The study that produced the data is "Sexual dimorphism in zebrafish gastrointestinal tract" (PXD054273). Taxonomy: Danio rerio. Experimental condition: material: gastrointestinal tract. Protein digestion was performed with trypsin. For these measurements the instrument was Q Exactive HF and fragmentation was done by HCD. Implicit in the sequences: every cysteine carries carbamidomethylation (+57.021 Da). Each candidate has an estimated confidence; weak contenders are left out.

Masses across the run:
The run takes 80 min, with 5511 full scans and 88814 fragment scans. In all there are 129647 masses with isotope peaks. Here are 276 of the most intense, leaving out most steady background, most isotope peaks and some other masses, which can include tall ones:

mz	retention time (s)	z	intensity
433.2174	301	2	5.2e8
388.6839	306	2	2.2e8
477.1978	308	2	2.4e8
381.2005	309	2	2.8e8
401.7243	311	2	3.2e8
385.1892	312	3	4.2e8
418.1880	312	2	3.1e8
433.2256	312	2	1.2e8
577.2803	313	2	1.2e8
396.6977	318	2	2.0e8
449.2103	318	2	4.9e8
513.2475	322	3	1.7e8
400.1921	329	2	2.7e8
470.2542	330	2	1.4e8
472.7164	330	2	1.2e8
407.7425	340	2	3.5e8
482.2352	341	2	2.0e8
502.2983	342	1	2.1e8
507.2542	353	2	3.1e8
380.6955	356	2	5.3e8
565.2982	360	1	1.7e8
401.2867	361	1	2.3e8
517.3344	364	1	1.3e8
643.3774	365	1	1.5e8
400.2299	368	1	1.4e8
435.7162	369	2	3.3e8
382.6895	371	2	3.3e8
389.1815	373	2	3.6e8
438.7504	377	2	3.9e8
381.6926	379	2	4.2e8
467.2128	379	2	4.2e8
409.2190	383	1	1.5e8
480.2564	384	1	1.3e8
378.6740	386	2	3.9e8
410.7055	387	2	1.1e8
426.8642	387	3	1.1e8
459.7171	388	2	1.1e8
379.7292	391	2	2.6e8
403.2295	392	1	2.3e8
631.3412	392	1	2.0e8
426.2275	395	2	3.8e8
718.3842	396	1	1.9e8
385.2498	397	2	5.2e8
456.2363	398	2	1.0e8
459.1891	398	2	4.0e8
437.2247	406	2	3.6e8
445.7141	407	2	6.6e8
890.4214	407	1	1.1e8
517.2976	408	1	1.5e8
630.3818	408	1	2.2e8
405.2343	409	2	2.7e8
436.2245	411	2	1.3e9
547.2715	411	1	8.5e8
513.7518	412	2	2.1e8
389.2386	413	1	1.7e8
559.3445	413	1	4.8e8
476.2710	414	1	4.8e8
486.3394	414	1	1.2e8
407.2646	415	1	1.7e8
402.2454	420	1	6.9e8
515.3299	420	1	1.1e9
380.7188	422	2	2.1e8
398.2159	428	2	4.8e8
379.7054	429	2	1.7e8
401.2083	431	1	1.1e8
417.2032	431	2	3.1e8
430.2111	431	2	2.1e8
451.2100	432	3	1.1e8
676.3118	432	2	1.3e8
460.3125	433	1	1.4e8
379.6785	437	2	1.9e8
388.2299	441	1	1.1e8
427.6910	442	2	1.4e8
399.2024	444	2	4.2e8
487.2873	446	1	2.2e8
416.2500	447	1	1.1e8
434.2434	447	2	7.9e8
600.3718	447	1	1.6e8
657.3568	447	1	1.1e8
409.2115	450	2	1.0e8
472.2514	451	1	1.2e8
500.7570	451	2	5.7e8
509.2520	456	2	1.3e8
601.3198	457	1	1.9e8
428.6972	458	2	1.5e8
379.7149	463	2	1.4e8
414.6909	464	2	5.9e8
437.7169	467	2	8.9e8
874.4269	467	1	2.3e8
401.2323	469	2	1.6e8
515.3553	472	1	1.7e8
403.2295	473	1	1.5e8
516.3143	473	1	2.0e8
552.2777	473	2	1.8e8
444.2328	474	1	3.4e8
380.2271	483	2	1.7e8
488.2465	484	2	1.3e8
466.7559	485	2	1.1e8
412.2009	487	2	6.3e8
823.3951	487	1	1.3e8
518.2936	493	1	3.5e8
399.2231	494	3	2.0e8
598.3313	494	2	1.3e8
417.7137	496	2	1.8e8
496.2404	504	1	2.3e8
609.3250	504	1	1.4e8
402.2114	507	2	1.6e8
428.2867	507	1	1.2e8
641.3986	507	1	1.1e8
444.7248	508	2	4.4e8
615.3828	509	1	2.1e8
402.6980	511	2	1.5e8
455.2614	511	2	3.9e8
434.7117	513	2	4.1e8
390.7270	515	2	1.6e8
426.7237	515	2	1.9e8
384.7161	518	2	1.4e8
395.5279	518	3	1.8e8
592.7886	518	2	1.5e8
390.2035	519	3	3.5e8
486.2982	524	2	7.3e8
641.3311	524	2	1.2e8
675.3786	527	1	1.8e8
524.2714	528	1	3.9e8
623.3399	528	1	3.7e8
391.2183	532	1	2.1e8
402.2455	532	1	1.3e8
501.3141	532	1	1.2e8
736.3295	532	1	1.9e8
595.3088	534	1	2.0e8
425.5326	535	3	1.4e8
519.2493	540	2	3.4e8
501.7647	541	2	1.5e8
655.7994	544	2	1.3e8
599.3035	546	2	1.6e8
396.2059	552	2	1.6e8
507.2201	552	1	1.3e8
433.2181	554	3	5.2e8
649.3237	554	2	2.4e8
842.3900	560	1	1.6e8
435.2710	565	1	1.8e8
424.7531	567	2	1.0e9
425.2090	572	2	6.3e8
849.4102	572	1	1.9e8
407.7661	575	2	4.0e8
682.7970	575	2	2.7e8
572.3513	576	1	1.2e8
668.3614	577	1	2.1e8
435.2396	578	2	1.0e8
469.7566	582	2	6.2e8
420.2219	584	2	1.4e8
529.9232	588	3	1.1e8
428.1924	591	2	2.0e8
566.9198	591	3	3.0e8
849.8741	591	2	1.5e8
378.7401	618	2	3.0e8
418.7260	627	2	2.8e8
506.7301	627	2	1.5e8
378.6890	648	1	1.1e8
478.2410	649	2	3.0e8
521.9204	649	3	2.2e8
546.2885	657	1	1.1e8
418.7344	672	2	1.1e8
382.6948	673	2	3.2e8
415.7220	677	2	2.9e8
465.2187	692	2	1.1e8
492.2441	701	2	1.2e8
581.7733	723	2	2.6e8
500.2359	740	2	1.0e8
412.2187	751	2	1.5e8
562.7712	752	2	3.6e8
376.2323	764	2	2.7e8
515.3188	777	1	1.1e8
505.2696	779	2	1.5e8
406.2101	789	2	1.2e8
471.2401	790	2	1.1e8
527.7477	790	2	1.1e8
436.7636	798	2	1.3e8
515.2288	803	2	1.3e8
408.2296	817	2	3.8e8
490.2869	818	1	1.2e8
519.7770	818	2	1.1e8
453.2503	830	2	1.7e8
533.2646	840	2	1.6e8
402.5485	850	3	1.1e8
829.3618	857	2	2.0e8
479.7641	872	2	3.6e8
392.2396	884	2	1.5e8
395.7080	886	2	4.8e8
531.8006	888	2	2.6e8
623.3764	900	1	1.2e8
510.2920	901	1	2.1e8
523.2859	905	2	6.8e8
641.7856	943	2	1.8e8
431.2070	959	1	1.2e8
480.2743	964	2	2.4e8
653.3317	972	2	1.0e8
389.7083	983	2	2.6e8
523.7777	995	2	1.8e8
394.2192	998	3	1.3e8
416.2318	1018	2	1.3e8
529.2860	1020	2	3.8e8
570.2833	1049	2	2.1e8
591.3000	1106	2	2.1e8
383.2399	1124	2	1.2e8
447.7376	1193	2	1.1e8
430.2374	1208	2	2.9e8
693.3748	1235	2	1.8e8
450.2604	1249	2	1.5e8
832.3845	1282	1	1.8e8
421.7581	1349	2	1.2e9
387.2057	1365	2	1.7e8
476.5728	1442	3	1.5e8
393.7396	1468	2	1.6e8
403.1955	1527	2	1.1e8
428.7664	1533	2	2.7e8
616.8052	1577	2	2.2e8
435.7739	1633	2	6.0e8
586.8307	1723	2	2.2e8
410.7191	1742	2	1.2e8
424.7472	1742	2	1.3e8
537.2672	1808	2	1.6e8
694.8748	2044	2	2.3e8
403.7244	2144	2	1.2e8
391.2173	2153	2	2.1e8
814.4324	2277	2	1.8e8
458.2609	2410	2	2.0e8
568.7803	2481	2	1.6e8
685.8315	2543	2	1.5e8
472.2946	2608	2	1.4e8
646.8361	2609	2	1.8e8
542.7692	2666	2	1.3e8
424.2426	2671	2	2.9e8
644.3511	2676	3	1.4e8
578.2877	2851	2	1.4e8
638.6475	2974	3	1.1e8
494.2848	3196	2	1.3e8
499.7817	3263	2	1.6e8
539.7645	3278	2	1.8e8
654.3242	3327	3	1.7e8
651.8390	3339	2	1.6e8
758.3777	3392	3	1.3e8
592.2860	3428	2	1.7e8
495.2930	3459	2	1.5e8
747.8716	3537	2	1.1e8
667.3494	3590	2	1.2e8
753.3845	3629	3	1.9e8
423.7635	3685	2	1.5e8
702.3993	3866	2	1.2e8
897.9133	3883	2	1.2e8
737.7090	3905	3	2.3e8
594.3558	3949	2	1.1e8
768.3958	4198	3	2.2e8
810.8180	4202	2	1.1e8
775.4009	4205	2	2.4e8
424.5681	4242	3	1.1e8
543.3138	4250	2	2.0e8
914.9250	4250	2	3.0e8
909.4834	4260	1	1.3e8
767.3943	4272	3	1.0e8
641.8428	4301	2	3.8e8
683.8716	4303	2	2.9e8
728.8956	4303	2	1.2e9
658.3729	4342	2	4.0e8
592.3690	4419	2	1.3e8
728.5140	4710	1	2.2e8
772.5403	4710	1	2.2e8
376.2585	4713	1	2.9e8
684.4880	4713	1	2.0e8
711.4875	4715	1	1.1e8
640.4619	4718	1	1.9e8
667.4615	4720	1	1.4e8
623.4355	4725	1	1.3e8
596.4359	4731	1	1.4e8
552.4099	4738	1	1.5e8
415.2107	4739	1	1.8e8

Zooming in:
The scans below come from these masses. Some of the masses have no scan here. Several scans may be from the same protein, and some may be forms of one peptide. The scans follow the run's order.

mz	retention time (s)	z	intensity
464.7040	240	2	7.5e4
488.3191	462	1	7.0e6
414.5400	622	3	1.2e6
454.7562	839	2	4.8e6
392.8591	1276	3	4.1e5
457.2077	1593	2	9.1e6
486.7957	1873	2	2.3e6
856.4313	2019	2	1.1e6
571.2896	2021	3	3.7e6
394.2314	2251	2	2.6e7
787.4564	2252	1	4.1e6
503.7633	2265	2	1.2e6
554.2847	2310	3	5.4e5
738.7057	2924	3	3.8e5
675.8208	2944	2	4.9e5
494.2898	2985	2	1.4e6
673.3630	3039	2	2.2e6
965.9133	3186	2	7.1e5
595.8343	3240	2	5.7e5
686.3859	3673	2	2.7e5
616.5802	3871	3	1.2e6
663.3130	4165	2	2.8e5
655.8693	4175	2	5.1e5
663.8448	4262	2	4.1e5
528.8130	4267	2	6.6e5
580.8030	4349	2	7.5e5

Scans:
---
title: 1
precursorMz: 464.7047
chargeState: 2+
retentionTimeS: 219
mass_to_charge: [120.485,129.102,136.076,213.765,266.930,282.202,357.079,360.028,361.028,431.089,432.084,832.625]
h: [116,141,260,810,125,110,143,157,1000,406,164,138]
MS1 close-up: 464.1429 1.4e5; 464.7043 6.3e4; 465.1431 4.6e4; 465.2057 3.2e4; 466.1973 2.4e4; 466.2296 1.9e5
Assigned peaks:
129.102 → y1-H2O
Interpretation: KCCEGFK
Reliability: 40%

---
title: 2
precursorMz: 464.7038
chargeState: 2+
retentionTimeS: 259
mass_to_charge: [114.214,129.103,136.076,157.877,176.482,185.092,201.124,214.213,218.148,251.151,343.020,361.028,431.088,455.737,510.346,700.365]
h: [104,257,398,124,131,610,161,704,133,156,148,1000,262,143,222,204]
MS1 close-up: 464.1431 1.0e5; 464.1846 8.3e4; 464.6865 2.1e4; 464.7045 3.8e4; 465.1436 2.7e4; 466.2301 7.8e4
Assigned peaks:
129.103 → y1-H2O
Interpretation: KCCEGFK
Reliability: 45%

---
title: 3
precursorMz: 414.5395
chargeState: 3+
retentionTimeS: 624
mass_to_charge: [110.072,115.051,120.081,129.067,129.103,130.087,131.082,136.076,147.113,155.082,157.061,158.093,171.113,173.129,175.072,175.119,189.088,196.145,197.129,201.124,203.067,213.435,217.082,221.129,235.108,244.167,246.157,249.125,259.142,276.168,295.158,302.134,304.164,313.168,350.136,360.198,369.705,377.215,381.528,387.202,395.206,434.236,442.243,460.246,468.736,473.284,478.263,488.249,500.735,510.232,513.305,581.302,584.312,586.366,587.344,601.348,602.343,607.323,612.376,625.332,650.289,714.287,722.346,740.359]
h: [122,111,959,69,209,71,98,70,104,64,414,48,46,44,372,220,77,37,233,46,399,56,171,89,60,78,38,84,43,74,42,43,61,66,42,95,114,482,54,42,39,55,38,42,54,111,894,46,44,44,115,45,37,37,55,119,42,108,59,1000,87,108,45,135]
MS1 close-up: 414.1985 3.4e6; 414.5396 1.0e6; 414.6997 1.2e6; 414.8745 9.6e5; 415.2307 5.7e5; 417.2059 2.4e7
Assigned peaks:
110.072 → Imm-H
158.093 → y1-NH3
175.119 → y1
246.157 → y2
360.198 → y3
369.705 → y6++
468.736 → y8-CH4SO++
473.284 → y4
500.735 → y8++
584.312 → y5-NH3
601.348 → y5
Interpretation: QIDM[Oxidation]HQLNAR
Reliability: 90%
Probable second peptide in the scan: SDFTTTR/2 at m/z 414.20, with b2 203.067, y2 276.168, b3 350.136, y3 377.215, y4 478.263, y5 625.332, y6 740.359

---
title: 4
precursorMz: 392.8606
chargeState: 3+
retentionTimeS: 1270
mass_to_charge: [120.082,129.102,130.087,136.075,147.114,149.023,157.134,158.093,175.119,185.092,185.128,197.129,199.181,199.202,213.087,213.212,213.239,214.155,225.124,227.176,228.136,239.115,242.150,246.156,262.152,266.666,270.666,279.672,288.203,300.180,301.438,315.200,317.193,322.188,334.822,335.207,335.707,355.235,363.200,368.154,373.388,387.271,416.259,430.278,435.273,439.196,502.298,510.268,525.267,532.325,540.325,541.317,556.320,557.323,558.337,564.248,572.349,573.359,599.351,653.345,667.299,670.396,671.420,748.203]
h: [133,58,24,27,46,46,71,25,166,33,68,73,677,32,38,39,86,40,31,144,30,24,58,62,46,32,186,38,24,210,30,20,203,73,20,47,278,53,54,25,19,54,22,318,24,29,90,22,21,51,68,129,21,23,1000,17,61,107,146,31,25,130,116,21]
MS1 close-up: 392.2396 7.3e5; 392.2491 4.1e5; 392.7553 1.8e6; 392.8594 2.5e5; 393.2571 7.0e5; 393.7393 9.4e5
Assigned peaks:
120.082 → Imm-F
158.093 → y1-NH3
175.119 → y1
239.115 → b2
262.152 → y2
363.200 → y3
368.154 → b3
439.196 → b4
510.268 → y4
Interpretation: THEALDFTSR
Reliability: 90%

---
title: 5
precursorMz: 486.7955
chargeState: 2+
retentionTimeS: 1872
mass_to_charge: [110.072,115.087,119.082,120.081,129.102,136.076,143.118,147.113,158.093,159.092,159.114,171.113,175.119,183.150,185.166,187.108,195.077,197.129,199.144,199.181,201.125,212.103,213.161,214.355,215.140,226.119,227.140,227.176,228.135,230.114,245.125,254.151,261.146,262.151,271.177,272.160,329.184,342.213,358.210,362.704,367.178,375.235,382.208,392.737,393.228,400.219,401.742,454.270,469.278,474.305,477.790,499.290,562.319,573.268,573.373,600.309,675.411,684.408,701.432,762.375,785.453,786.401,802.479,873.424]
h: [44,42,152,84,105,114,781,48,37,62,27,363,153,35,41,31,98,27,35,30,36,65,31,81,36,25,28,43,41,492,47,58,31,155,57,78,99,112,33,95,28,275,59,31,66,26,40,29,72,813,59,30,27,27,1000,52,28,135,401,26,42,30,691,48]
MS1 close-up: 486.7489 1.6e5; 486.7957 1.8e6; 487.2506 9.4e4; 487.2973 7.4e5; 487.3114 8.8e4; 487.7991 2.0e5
Assigned peaks:
143.118 → a2
158.093 → y1-NH3
171.113 → b2
175.119 → y1
185.166 → internal VI-CO
197.129 → internal IT-H2O
199.144 → internal VV
201.125 → internal IS
212.103 → internal TQ-H2O
213.161 → internal VI
215.140 → internal IT
228.135 → internal QV
230.114 → internal TQ
245.125 → y2-NH3
254.151 → b3-H2O
262.151 → y2
272.160 → b3
329.184 → internal TQV
342.213 → y6-H2O++
358.210 → y3-NH3
375.235 → y3
382.208 → b4-H2O
392.737 → y7-H2O++
393.228 → y7-NH3++
400.219 → b4
401.742 → y7++
474.305 → y4
477.790 → parent-H2O++
499.290 → b5
573.373 → y5
684.408 → y6-NH3
701.432 → y6
785.453 → y7-NH3
802.479 → y7
Interpretation: GITQVVISR
Reliability: 99%

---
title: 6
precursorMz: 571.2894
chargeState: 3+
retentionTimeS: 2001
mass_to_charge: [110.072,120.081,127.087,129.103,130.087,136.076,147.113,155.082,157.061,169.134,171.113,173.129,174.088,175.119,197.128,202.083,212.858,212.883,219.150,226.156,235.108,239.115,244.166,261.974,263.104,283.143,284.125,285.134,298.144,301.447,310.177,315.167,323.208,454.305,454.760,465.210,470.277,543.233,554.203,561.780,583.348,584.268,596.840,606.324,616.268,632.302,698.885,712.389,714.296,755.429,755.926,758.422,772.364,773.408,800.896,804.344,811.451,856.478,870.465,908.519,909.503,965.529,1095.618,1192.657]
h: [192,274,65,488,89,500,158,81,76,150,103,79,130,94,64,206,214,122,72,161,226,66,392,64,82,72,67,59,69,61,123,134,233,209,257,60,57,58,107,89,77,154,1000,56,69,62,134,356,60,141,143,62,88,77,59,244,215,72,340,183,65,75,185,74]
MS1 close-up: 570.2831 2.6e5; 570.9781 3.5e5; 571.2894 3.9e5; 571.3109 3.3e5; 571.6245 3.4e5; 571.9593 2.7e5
Assigned peaks:
129.103 → y1-H2O
130.087 → y1-NH3
136.076 → Imm-Y
147.113 → y1
226.156 → y2-H2O
244.166 → y2
283.143 → b3-H2O
284.125 → b3-NH3
454.305 → y4
454.760 → y8++
583.348 → y5
584.268 → b6
712.389 → y6
804.344 → b8
811.451 → y7
908.519 → y8
965.529 → y9
Interpretation: GDKPADYGPVEEPLPK
Reliability: 99%

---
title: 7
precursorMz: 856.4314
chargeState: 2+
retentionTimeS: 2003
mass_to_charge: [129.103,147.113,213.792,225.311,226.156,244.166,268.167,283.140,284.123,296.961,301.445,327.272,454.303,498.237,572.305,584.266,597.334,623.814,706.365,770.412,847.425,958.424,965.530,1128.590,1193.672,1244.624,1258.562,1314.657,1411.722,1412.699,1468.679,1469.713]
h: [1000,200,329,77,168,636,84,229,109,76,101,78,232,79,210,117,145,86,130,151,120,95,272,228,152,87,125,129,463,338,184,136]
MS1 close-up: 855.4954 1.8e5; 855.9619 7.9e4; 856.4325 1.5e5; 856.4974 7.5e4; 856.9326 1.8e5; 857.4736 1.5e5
Same neutral mass as scan 6, at another charge and at about the same time. Recurring here: scan 6's b6, y1, y2, y4 and y9.
Assigned peaks:
129.103 → y1-H2O
147.113 → y1
226.156 → y2-H2O
244.166 → y2
283.140 → b3-H2O
284.123 → b3-NH3
454.303 → y4
584.266 → b6
706.365 → y13++
770.412 → y14++
847.425 → parent-H2O++
965.530 → y9
1128.590 → y10
1258.562 → b12
1314.657 → y12
1411.722 → y13
1468.679 → b14
Interpretation: GDKPADYGPVEEPLPK
Reliability: 99%

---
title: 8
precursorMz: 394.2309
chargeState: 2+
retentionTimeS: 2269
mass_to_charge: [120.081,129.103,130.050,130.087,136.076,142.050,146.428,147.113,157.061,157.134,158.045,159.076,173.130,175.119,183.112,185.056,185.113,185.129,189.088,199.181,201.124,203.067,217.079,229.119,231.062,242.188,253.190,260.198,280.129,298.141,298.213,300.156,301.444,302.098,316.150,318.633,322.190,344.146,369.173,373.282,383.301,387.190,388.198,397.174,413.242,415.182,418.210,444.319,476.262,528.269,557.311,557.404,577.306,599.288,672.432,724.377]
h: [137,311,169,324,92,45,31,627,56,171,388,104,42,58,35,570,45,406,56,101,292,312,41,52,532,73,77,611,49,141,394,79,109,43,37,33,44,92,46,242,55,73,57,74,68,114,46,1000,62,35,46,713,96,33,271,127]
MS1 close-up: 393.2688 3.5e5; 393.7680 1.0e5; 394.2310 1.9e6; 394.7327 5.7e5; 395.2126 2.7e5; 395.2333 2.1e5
Assigned peaks:
129.103 → y1-H2O
130.087 → y1-NH3
147.113 → y1
157.134 → internal LA-CO
185.129 → internal LA
201.124 → internal DL-CO
203.067 → a2
229.119 → internal DL
231.062 → b2
242.188 → y2-H2O
260.198 → y2
298.213 → internal LAL
300.156 → internal DLA
316.150 → a3
344.146 → b3
373.282 → y3
387.190 → a4
397.174 → b4-H2O
413.242 → internal DLAL
415.182 → b4
444.319 → y4
528.269 → b5
557.404 → y5
672.432 → y6
Interpretation: DDLALLK
Reliability: 99%

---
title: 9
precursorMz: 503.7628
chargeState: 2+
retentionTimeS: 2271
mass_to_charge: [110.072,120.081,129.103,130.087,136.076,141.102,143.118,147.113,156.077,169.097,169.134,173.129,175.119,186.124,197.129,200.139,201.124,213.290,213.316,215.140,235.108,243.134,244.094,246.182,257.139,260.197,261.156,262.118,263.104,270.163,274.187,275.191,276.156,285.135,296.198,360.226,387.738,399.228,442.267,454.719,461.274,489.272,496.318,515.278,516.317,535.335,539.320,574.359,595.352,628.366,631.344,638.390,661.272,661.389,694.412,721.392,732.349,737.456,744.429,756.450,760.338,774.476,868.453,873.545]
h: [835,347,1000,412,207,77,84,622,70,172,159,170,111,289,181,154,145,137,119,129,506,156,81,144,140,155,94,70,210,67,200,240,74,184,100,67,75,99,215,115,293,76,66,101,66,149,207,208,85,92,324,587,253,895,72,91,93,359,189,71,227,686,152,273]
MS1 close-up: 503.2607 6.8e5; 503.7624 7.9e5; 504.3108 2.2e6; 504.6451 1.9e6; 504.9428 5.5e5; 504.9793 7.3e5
Assigned peaks:
110.072 → Imm-H
120.081 → Imm-F
129.103 → y1-H2O
130.087 → y1-NH3
147.113 → y1
246.182 → y2
257.139 → a2
285.135 → b2
442.267 → y4-H2O
661.272 → b5
721.392 → y6
732.349 → a6
760.338 → b6
868.453 → y7
Interpretation: HFNFDVVK with an M+1 precursor
Reliability: 98%

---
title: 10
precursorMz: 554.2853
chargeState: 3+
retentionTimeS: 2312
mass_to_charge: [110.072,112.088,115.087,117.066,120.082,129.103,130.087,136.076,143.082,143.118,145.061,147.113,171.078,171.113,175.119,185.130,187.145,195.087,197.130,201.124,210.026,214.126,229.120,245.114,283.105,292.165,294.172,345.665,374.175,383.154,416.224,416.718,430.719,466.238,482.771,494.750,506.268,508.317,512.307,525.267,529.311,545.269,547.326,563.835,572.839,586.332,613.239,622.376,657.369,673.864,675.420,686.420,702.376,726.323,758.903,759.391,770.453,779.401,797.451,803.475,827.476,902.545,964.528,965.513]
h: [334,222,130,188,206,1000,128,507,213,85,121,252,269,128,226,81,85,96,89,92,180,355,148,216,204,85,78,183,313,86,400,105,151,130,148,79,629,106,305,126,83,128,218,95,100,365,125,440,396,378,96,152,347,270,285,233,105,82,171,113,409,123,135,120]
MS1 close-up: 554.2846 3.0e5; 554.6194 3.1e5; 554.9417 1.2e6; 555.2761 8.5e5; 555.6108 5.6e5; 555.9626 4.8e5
Assigned peaks:
110.072 → Imm-H
112.088 → Imm-R-NH3
117.066 → a2
145.061 → b2
175.119 → y1
383.154 → internal P[Oxidation]GPD
416.224 → y4
482.771 → y10++
506.268 → y16+++
529.311 → y5
586.332 → y6
657.369 → y7
673.864 → y14++
702.376 → y15++
758.903 → y16++
770.453 → y8
827.476 → y9
964.528 → y10
Interpretation: GSP[Oxidation]GPDGIHGLAGLP[Oxidation]GAR
Reliability: 75%

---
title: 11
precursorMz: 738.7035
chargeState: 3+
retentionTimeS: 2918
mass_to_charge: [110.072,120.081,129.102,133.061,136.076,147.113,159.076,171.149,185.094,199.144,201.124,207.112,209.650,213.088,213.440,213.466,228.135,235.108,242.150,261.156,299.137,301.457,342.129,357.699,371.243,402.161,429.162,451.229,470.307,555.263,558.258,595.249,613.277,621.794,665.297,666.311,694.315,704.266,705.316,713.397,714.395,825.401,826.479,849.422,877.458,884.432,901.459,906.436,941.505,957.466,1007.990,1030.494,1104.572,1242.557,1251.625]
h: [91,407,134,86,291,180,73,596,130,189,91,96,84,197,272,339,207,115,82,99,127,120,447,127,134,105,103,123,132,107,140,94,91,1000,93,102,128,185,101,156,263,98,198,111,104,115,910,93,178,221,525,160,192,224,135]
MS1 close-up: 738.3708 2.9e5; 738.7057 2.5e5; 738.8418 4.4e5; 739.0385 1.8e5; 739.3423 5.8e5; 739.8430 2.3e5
Assigned peaks:
110.072 → Imm-H
120.081 → Imm-F
136.076 → Imm-Y
171.149 → a2
199.144 → b2
371.243 → y3
470.307 → y4
555.263 → b10++
694.315 → b12++
713.397 → y6
714.395 → y6 13C
825.401 → b8
826.479 → y7
849.422 → y14++
941.505 → y8
957.466 → y16++
1007.990 → y17++
1104.572 → y9
1251.625 → y10
Interpretation: VVTTDHATHFYDINEVPVR with an M+1 precursor
Reliability: 99%

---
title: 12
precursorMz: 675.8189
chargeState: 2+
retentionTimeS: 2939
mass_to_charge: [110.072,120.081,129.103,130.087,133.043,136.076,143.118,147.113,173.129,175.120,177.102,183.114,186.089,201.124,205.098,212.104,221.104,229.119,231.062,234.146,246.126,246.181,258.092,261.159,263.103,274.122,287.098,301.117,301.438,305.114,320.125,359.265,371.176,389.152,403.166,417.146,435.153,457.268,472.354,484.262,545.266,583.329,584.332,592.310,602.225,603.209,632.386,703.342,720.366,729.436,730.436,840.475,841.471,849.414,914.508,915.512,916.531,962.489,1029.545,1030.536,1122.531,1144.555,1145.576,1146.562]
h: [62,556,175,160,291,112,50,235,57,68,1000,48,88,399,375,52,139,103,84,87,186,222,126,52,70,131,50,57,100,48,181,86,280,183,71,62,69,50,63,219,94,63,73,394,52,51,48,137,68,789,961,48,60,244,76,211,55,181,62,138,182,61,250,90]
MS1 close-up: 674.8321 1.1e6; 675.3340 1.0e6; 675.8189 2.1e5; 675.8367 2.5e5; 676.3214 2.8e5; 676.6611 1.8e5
Assigned peaks:
120.081 → Imm-F
129.103 → y1-H2O
130.087 → y1-NH3
133.043 → Imm-C(cam)
147.113 → y1
201.124 → a2
229.119 → b2
234.146 → y2
389.152 → b3
403.166 → internal CLE
592.310 → y5
703.342 → y6-NH3
720.366 → y6
849.414 → y7
962.489 → y8
1122.531 → y9
Interpretation: DICLEQPNFSK
Reliability: 99%

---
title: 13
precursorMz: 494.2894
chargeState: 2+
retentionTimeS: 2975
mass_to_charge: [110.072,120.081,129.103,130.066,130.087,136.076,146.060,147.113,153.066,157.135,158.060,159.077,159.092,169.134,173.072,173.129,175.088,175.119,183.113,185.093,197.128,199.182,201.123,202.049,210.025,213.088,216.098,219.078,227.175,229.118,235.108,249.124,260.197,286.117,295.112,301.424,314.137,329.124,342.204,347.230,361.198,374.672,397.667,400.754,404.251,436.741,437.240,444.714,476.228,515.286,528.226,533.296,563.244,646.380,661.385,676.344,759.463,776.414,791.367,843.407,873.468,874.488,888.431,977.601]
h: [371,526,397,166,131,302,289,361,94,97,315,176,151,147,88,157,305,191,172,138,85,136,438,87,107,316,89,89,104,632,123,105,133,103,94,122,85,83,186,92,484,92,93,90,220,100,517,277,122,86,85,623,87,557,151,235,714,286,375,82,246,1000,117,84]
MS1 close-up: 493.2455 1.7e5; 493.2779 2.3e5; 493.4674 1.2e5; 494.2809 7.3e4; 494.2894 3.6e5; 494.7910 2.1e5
Assigned peaks:
129.103 → y1-H2O
130.087 → y1-NH3
147.113 → y1
201.123 → a2
229.118 → b2
260.197 → y2
342.204 → b3
347.230 → y3
404.251 → y4
515.286 → y5-H2O
533.296 → y5
646.380 → y6
759.463 → y7
874.488 → y8
Interpretation: IDLIEGSLK
Reliability: 99%

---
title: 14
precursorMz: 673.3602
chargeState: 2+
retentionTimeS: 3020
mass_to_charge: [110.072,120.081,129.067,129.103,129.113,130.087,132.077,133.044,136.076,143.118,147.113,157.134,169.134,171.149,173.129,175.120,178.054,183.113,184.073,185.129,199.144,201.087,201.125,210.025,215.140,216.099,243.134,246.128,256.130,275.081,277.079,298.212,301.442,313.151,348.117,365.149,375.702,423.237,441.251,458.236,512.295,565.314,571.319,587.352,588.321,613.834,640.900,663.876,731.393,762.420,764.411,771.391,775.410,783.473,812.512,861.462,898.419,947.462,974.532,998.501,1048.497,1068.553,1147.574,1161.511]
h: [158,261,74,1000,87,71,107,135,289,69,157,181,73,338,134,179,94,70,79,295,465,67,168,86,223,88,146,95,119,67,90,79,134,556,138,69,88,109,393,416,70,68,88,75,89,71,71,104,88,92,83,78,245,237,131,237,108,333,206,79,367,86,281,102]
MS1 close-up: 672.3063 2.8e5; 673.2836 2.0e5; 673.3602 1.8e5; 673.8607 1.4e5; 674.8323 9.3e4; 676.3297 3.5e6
Assigned peaks:
120.081 → Imm-F
129.113 → Imm-R
171.149 → a2
175.120 → y1
199.144 → b2
298.212 → b3
458.236 → y4
571.319 → b6
775.410 → b8
947.462 → y9
1048.497 → y10
1147.574 → y11
Interpretation: VVVTGDGFIPGER
Reliability: 99%

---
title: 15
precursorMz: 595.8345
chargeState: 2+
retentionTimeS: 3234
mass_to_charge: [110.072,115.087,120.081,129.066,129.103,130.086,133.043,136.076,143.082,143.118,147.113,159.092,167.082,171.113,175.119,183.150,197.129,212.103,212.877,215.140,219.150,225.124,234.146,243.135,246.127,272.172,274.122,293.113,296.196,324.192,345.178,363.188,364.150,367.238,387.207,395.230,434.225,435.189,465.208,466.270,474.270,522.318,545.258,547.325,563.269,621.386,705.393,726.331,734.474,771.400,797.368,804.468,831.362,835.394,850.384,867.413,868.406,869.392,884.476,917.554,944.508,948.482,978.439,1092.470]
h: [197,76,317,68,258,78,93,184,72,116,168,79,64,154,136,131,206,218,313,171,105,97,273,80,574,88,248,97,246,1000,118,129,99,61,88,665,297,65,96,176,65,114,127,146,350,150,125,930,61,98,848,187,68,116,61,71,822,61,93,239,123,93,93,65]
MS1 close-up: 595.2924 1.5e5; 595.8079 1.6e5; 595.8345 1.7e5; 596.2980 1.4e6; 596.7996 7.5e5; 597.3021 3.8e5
Assigned peaks:
120.081 → Imm-F
129.103 → y1-H2O
130.086 → y1-NH3
133.043 → a1
147.113 → y1
246.127 → a2
274.122 → b2
387.207 → b3
547.325 → y5
705.393 → y7
804.468 → y8
917.554 → y9
Interpretation: CILVASPGFVK
Reliability: 99%

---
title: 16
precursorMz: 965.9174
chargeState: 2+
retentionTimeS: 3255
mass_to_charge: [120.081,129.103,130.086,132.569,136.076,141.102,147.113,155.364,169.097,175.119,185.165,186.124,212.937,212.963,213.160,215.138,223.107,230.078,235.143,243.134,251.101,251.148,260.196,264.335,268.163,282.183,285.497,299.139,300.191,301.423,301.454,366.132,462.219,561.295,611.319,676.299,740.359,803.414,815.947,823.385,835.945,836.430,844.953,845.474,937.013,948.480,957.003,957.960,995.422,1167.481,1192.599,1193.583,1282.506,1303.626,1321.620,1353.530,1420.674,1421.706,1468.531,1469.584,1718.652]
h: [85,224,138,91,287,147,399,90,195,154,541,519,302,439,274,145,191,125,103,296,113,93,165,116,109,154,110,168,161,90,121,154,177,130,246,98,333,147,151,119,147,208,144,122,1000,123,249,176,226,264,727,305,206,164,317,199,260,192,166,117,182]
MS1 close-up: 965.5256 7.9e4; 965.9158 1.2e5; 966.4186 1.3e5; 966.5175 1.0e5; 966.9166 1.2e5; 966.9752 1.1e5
Assigned peaks:
120.081 → Imm-F
129.103 → y1-H2O
130.086 → y1-NH3
136.076 → Imm-Y
147.113 → y1
185.165 → a2
213.160 → b2
230.078 → internal GDG
282.183 → b3-H2O
300.191 → b3
366.132 → internal SYD
462.219 → y4
561.295 → y5
823.385 → y7
995.422 → y9
1167.481 → y11
1282.506 → y12
1353.530 → y13
1469.584 → b14
1718.652 → y16
Interpretation: LVSYDADGDGDFDVEDAK
Reliability: 99%

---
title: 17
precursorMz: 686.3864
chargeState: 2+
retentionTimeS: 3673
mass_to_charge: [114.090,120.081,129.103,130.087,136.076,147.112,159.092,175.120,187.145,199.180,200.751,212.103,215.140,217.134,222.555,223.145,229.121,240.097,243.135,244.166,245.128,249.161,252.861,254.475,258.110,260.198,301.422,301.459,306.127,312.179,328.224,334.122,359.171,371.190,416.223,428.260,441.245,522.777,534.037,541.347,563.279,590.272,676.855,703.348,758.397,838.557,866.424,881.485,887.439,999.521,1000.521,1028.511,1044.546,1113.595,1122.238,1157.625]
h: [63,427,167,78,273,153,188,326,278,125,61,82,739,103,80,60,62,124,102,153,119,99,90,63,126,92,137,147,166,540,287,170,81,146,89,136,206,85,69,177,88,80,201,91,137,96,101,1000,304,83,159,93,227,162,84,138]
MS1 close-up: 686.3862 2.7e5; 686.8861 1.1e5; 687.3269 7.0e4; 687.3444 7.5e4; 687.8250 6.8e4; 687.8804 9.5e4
Assigned peaks:
136.076 → Imm-Y
175.120 → y1
187.145 → a2
215.140 → b2
328.224 → b3
428.260 → y4
441.245 → y8++
522.777 → y9++
541.347 → y5
881.485 → y8
1044.546 → y9
1157.625 → y10
Interpretation: TLLYPQDLPVGR
Reliability: 99%
Probable second peptide in the scan: QELIEAFVEHR/2 at m/z 685.86, with b2 258.110, y2 312.179, b3 371.190, y6 758.397, y7 887.439, y8 1000.521

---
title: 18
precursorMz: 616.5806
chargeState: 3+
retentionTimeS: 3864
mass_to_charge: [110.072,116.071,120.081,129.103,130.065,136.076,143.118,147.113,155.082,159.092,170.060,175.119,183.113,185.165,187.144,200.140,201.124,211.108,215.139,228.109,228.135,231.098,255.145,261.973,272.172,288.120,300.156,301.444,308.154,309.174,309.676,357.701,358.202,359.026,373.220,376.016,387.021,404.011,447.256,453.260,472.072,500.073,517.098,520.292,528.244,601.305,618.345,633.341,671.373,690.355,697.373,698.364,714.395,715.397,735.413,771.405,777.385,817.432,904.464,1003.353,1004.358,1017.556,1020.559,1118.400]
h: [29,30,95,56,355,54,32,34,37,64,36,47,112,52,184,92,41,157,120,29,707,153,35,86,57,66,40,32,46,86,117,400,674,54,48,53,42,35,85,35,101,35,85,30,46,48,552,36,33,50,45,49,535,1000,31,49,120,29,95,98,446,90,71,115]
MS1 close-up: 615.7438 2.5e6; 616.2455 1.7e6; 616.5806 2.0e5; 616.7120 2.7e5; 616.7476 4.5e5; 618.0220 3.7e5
Assigned peaks: none made
Interpretation: not identified

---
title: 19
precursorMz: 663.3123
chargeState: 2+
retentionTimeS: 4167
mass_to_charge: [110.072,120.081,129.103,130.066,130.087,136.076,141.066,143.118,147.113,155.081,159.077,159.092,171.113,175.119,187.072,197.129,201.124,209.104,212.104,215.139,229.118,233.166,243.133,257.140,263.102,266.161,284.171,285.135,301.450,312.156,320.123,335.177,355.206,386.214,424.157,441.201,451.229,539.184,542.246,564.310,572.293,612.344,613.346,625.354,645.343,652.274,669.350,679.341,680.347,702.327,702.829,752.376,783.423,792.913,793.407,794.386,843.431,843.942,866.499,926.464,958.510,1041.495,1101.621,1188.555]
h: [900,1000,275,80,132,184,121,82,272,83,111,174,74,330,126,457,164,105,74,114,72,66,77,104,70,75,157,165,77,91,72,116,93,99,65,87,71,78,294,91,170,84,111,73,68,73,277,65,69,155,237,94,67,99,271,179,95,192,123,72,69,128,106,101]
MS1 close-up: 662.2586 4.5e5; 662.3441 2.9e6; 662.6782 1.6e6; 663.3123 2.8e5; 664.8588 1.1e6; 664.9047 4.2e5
Assigned peaks:
110.072 → Imm-H
120.081 → Imm-F
129.103 → y1-H2O
130.087 → y1-NH3
147.113 → y1
257.140 → a2
285.135 → b2
926.464 → y7
1041.495 → y8
1188.555 → y9
Interpretation: HFDFDLEQFK
Reliability: 90%

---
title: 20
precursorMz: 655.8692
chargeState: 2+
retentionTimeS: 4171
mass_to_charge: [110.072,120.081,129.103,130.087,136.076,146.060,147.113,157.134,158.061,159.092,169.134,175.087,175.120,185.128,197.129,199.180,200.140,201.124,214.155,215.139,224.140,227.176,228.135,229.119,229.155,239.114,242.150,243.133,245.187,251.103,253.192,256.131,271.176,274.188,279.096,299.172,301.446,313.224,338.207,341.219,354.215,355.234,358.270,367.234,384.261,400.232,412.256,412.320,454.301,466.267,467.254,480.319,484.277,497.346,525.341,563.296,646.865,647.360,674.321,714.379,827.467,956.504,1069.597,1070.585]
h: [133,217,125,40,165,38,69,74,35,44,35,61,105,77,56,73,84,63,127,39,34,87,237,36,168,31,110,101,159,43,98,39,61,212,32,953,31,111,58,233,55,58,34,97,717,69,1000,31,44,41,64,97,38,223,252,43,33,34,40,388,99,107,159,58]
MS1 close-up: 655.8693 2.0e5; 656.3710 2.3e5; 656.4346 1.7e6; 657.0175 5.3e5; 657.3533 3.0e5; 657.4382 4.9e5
Assigned peaks:
175.120 → y1
214.155 → a2
224.140 → b2-H2O
242.150 → b2
274.188 → y2
338.207 → b3-NH3
355.234 → b3
466.267 → b4-H2O
467.254 → b4-NH3
484.277 → b4
646.865 → parent-H2O++
647.360 → parent-NH3++
714.379 → y6
827.467 → y7
956.504 → y8
1069.597 → y9
Interpretation: QLLEIPEVDVR
Reliability: 99%

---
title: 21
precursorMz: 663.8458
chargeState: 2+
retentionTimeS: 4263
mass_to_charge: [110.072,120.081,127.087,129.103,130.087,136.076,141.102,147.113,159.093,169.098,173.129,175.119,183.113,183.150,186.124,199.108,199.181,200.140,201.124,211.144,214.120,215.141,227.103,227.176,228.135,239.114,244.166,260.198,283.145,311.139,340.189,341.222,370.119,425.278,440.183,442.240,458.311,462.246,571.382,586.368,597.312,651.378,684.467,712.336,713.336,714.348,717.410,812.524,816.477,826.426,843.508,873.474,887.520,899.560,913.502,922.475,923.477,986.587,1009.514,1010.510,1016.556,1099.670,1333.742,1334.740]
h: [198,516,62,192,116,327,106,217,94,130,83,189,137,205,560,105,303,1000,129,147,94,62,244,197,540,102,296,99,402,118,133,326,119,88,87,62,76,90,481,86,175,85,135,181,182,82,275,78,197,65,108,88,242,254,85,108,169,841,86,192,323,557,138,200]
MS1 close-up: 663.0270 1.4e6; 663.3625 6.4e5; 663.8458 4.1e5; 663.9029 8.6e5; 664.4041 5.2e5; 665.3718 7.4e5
Assigned peaks:
120.081 → Imm-F
136.076 → Imm-Y
175.119 → y1
283.145 → a2
311.139 → b2
440.183 → b3
458.311 → y4
586.368 → y5
717.410 → y6
816.477 → y7
887.520 → y8
1016.556 → y9
Interpretation: FYEAVMQGILR
Reliability: 99%

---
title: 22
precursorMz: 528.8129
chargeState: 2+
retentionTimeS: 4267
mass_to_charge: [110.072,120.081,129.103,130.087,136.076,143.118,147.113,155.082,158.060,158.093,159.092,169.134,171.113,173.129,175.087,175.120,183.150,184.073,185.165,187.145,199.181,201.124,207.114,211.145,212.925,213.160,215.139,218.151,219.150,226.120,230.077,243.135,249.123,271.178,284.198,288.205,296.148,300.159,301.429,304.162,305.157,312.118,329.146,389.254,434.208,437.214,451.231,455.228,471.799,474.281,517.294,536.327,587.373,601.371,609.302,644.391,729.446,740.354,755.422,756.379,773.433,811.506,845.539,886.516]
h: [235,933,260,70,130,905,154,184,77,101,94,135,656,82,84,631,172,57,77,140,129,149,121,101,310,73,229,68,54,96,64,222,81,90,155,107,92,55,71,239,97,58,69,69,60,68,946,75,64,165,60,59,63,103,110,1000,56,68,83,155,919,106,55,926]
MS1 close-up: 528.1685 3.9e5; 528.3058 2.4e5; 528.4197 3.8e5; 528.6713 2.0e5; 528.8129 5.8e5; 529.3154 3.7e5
Assigned peaks:
143.118 → a2
158.093 → y1-NH3
159.092 → Imm-W
171.113 → b2
175.120 → y1
185.165 → internal VL-CO
213.160 → internal VL
215.139 → internal LE-CO
243.135 → internal LE
271.178 → y2-NH3
284.198 → b3
288.205 → y2
300.159 → internal LEG
474.281 → y3
587.373 → y4
644.391 → y5
755.422 → y6-H2O
773.433 → y6
886.516 → y7
Interpretation: AVLEGLWLR
Reliability: 99%

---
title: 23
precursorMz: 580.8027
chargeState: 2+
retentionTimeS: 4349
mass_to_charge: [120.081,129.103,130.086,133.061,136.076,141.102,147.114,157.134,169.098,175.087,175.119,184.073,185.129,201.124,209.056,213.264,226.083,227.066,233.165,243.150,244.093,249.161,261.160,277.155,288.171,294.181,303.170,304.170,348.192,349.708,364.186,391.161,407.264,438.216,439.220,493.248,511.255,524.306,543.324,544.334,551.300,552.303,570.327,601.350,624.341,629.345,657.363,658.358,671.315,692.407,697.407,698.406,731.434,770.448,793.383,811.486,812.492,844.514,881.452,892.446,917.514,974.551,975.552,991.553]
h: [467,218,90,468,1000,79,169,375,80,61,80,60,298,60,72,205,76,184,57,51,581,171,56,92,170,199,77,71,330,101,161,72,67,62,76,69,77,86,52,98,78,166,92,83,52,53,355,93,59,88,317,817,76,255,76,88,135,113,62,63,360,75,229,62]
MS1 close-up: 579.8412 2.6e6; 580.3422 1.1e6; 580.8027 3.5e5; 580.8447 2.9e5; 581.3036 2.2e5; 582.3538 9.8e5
Assigned peaks:
120.081 → Imm-F
129.103 → y1-H2O
130.086 → y1-NH3
136.076 → Imm-Y
147.114 → y1
226.083 → b2-H2O
227.066 → b2-NH3
244.093 → b2
277.155 → y2-NH3
294.181 → y2
348.192 → internal FIS
364.186 → internal ISY
391.161 → b3
407.264 → y3
511.255 → internal FISY
570.327 → y4
657.363 → y5
770.448 → y6
917.514 → y7
Interpretation: DQFISYLFK
Reliability: 99%

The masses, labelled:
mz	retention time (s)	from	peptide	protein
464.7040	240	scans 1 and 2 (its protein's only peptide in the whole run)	KCCEGFK (only a guess)	ccbe1, if the peptide is right (rests on one peptide)
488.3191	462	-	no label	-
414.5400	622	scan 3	QIDM[Oxidation]HQLNAR	slc30a1a
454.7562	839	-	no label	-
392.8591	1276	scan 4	THEALDFTSR	llgl2
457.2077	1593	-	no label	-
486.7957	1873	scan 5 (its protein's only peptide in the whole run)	GITQVVISR	sfxn2 (rests on one peptide)
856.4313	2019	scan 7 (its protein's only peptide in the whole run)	GDKPADYGPVEEPLPK	pgrmc1 (rests on one peptide)
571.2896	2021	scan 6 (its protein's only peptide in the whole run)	GDKPADYGPVEEPLPK	pgrmc1 (rests on one peptide)
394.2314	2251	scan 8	DDLALLK	postna
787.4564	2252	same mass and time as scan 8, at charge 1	DDLALLK	postna
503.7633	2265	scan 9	HFNFDVVK with an M+1 precursor	pelo
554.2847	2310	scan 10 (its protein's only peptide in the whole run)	GSP[Oxidation]GPDGIHGLAGLP[Oxidation]GAR (uncertain)	col15a1b, if the peptide is right (rests on one peptide)
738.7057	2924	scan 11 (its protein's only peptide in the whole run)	VVTTDHATHFYDINEVPVR with an M+1 precursor	ppcdc (rests on one peptide)
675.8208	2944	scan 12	DICLEQPNFSK	nipbla
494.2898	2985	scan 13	IDLIEGSLK	tmem45b
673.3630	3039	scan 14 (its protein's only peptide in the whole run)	VVVTGDGFIPGER	lclat1 (rests on one peptide)
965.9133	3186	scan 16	LVSYDADGDGDFDVEDAK	asph
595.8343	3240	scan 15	CILVASPGFVK	pelo
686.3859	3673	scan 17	TLLYPQDLPVGR	postna
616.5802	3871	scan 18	no label	-
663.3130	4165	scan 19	HFDFDLEQFK	nipbla
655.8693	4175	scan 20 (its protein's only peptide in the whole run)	QLLEIPEVDVR	ppcdc (rests on one peptide)
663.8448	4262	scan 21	FYEAVMQGILR	pelo
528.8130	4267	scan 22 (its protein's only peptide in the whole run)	AVLEGLWLR	slc38a7 (rests on one peptide)
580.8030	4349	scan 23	DQFISYLFK	pelo

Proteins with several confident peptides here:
- Scans 8 and 17: 2 peptides of Periostin (postna, A0AC58GMC3). These scans cover residues 547-553 and 626-637 of its 1016 residues.
- Scans 9, 15, 21 and 23: 4 peptides of Protein pelota homolog (pelo, Q7ZWC4). These scans cover residues 185-223 of its 385 residues.
- Scans 11 and 20: 2 peptides of Phosphopantothenoylcysteine decarboxylase isoform X1 (ppcdc, A0AC58HSX1). These scans cover residues 70-99 of its 231 residues.
- Scans 12 and 19: 2 peptides of Nipped-B-like protein A (nipbla, F5HSE3). These scans cover residues 1406-1416 and 1683-1692 of its 2381 residues.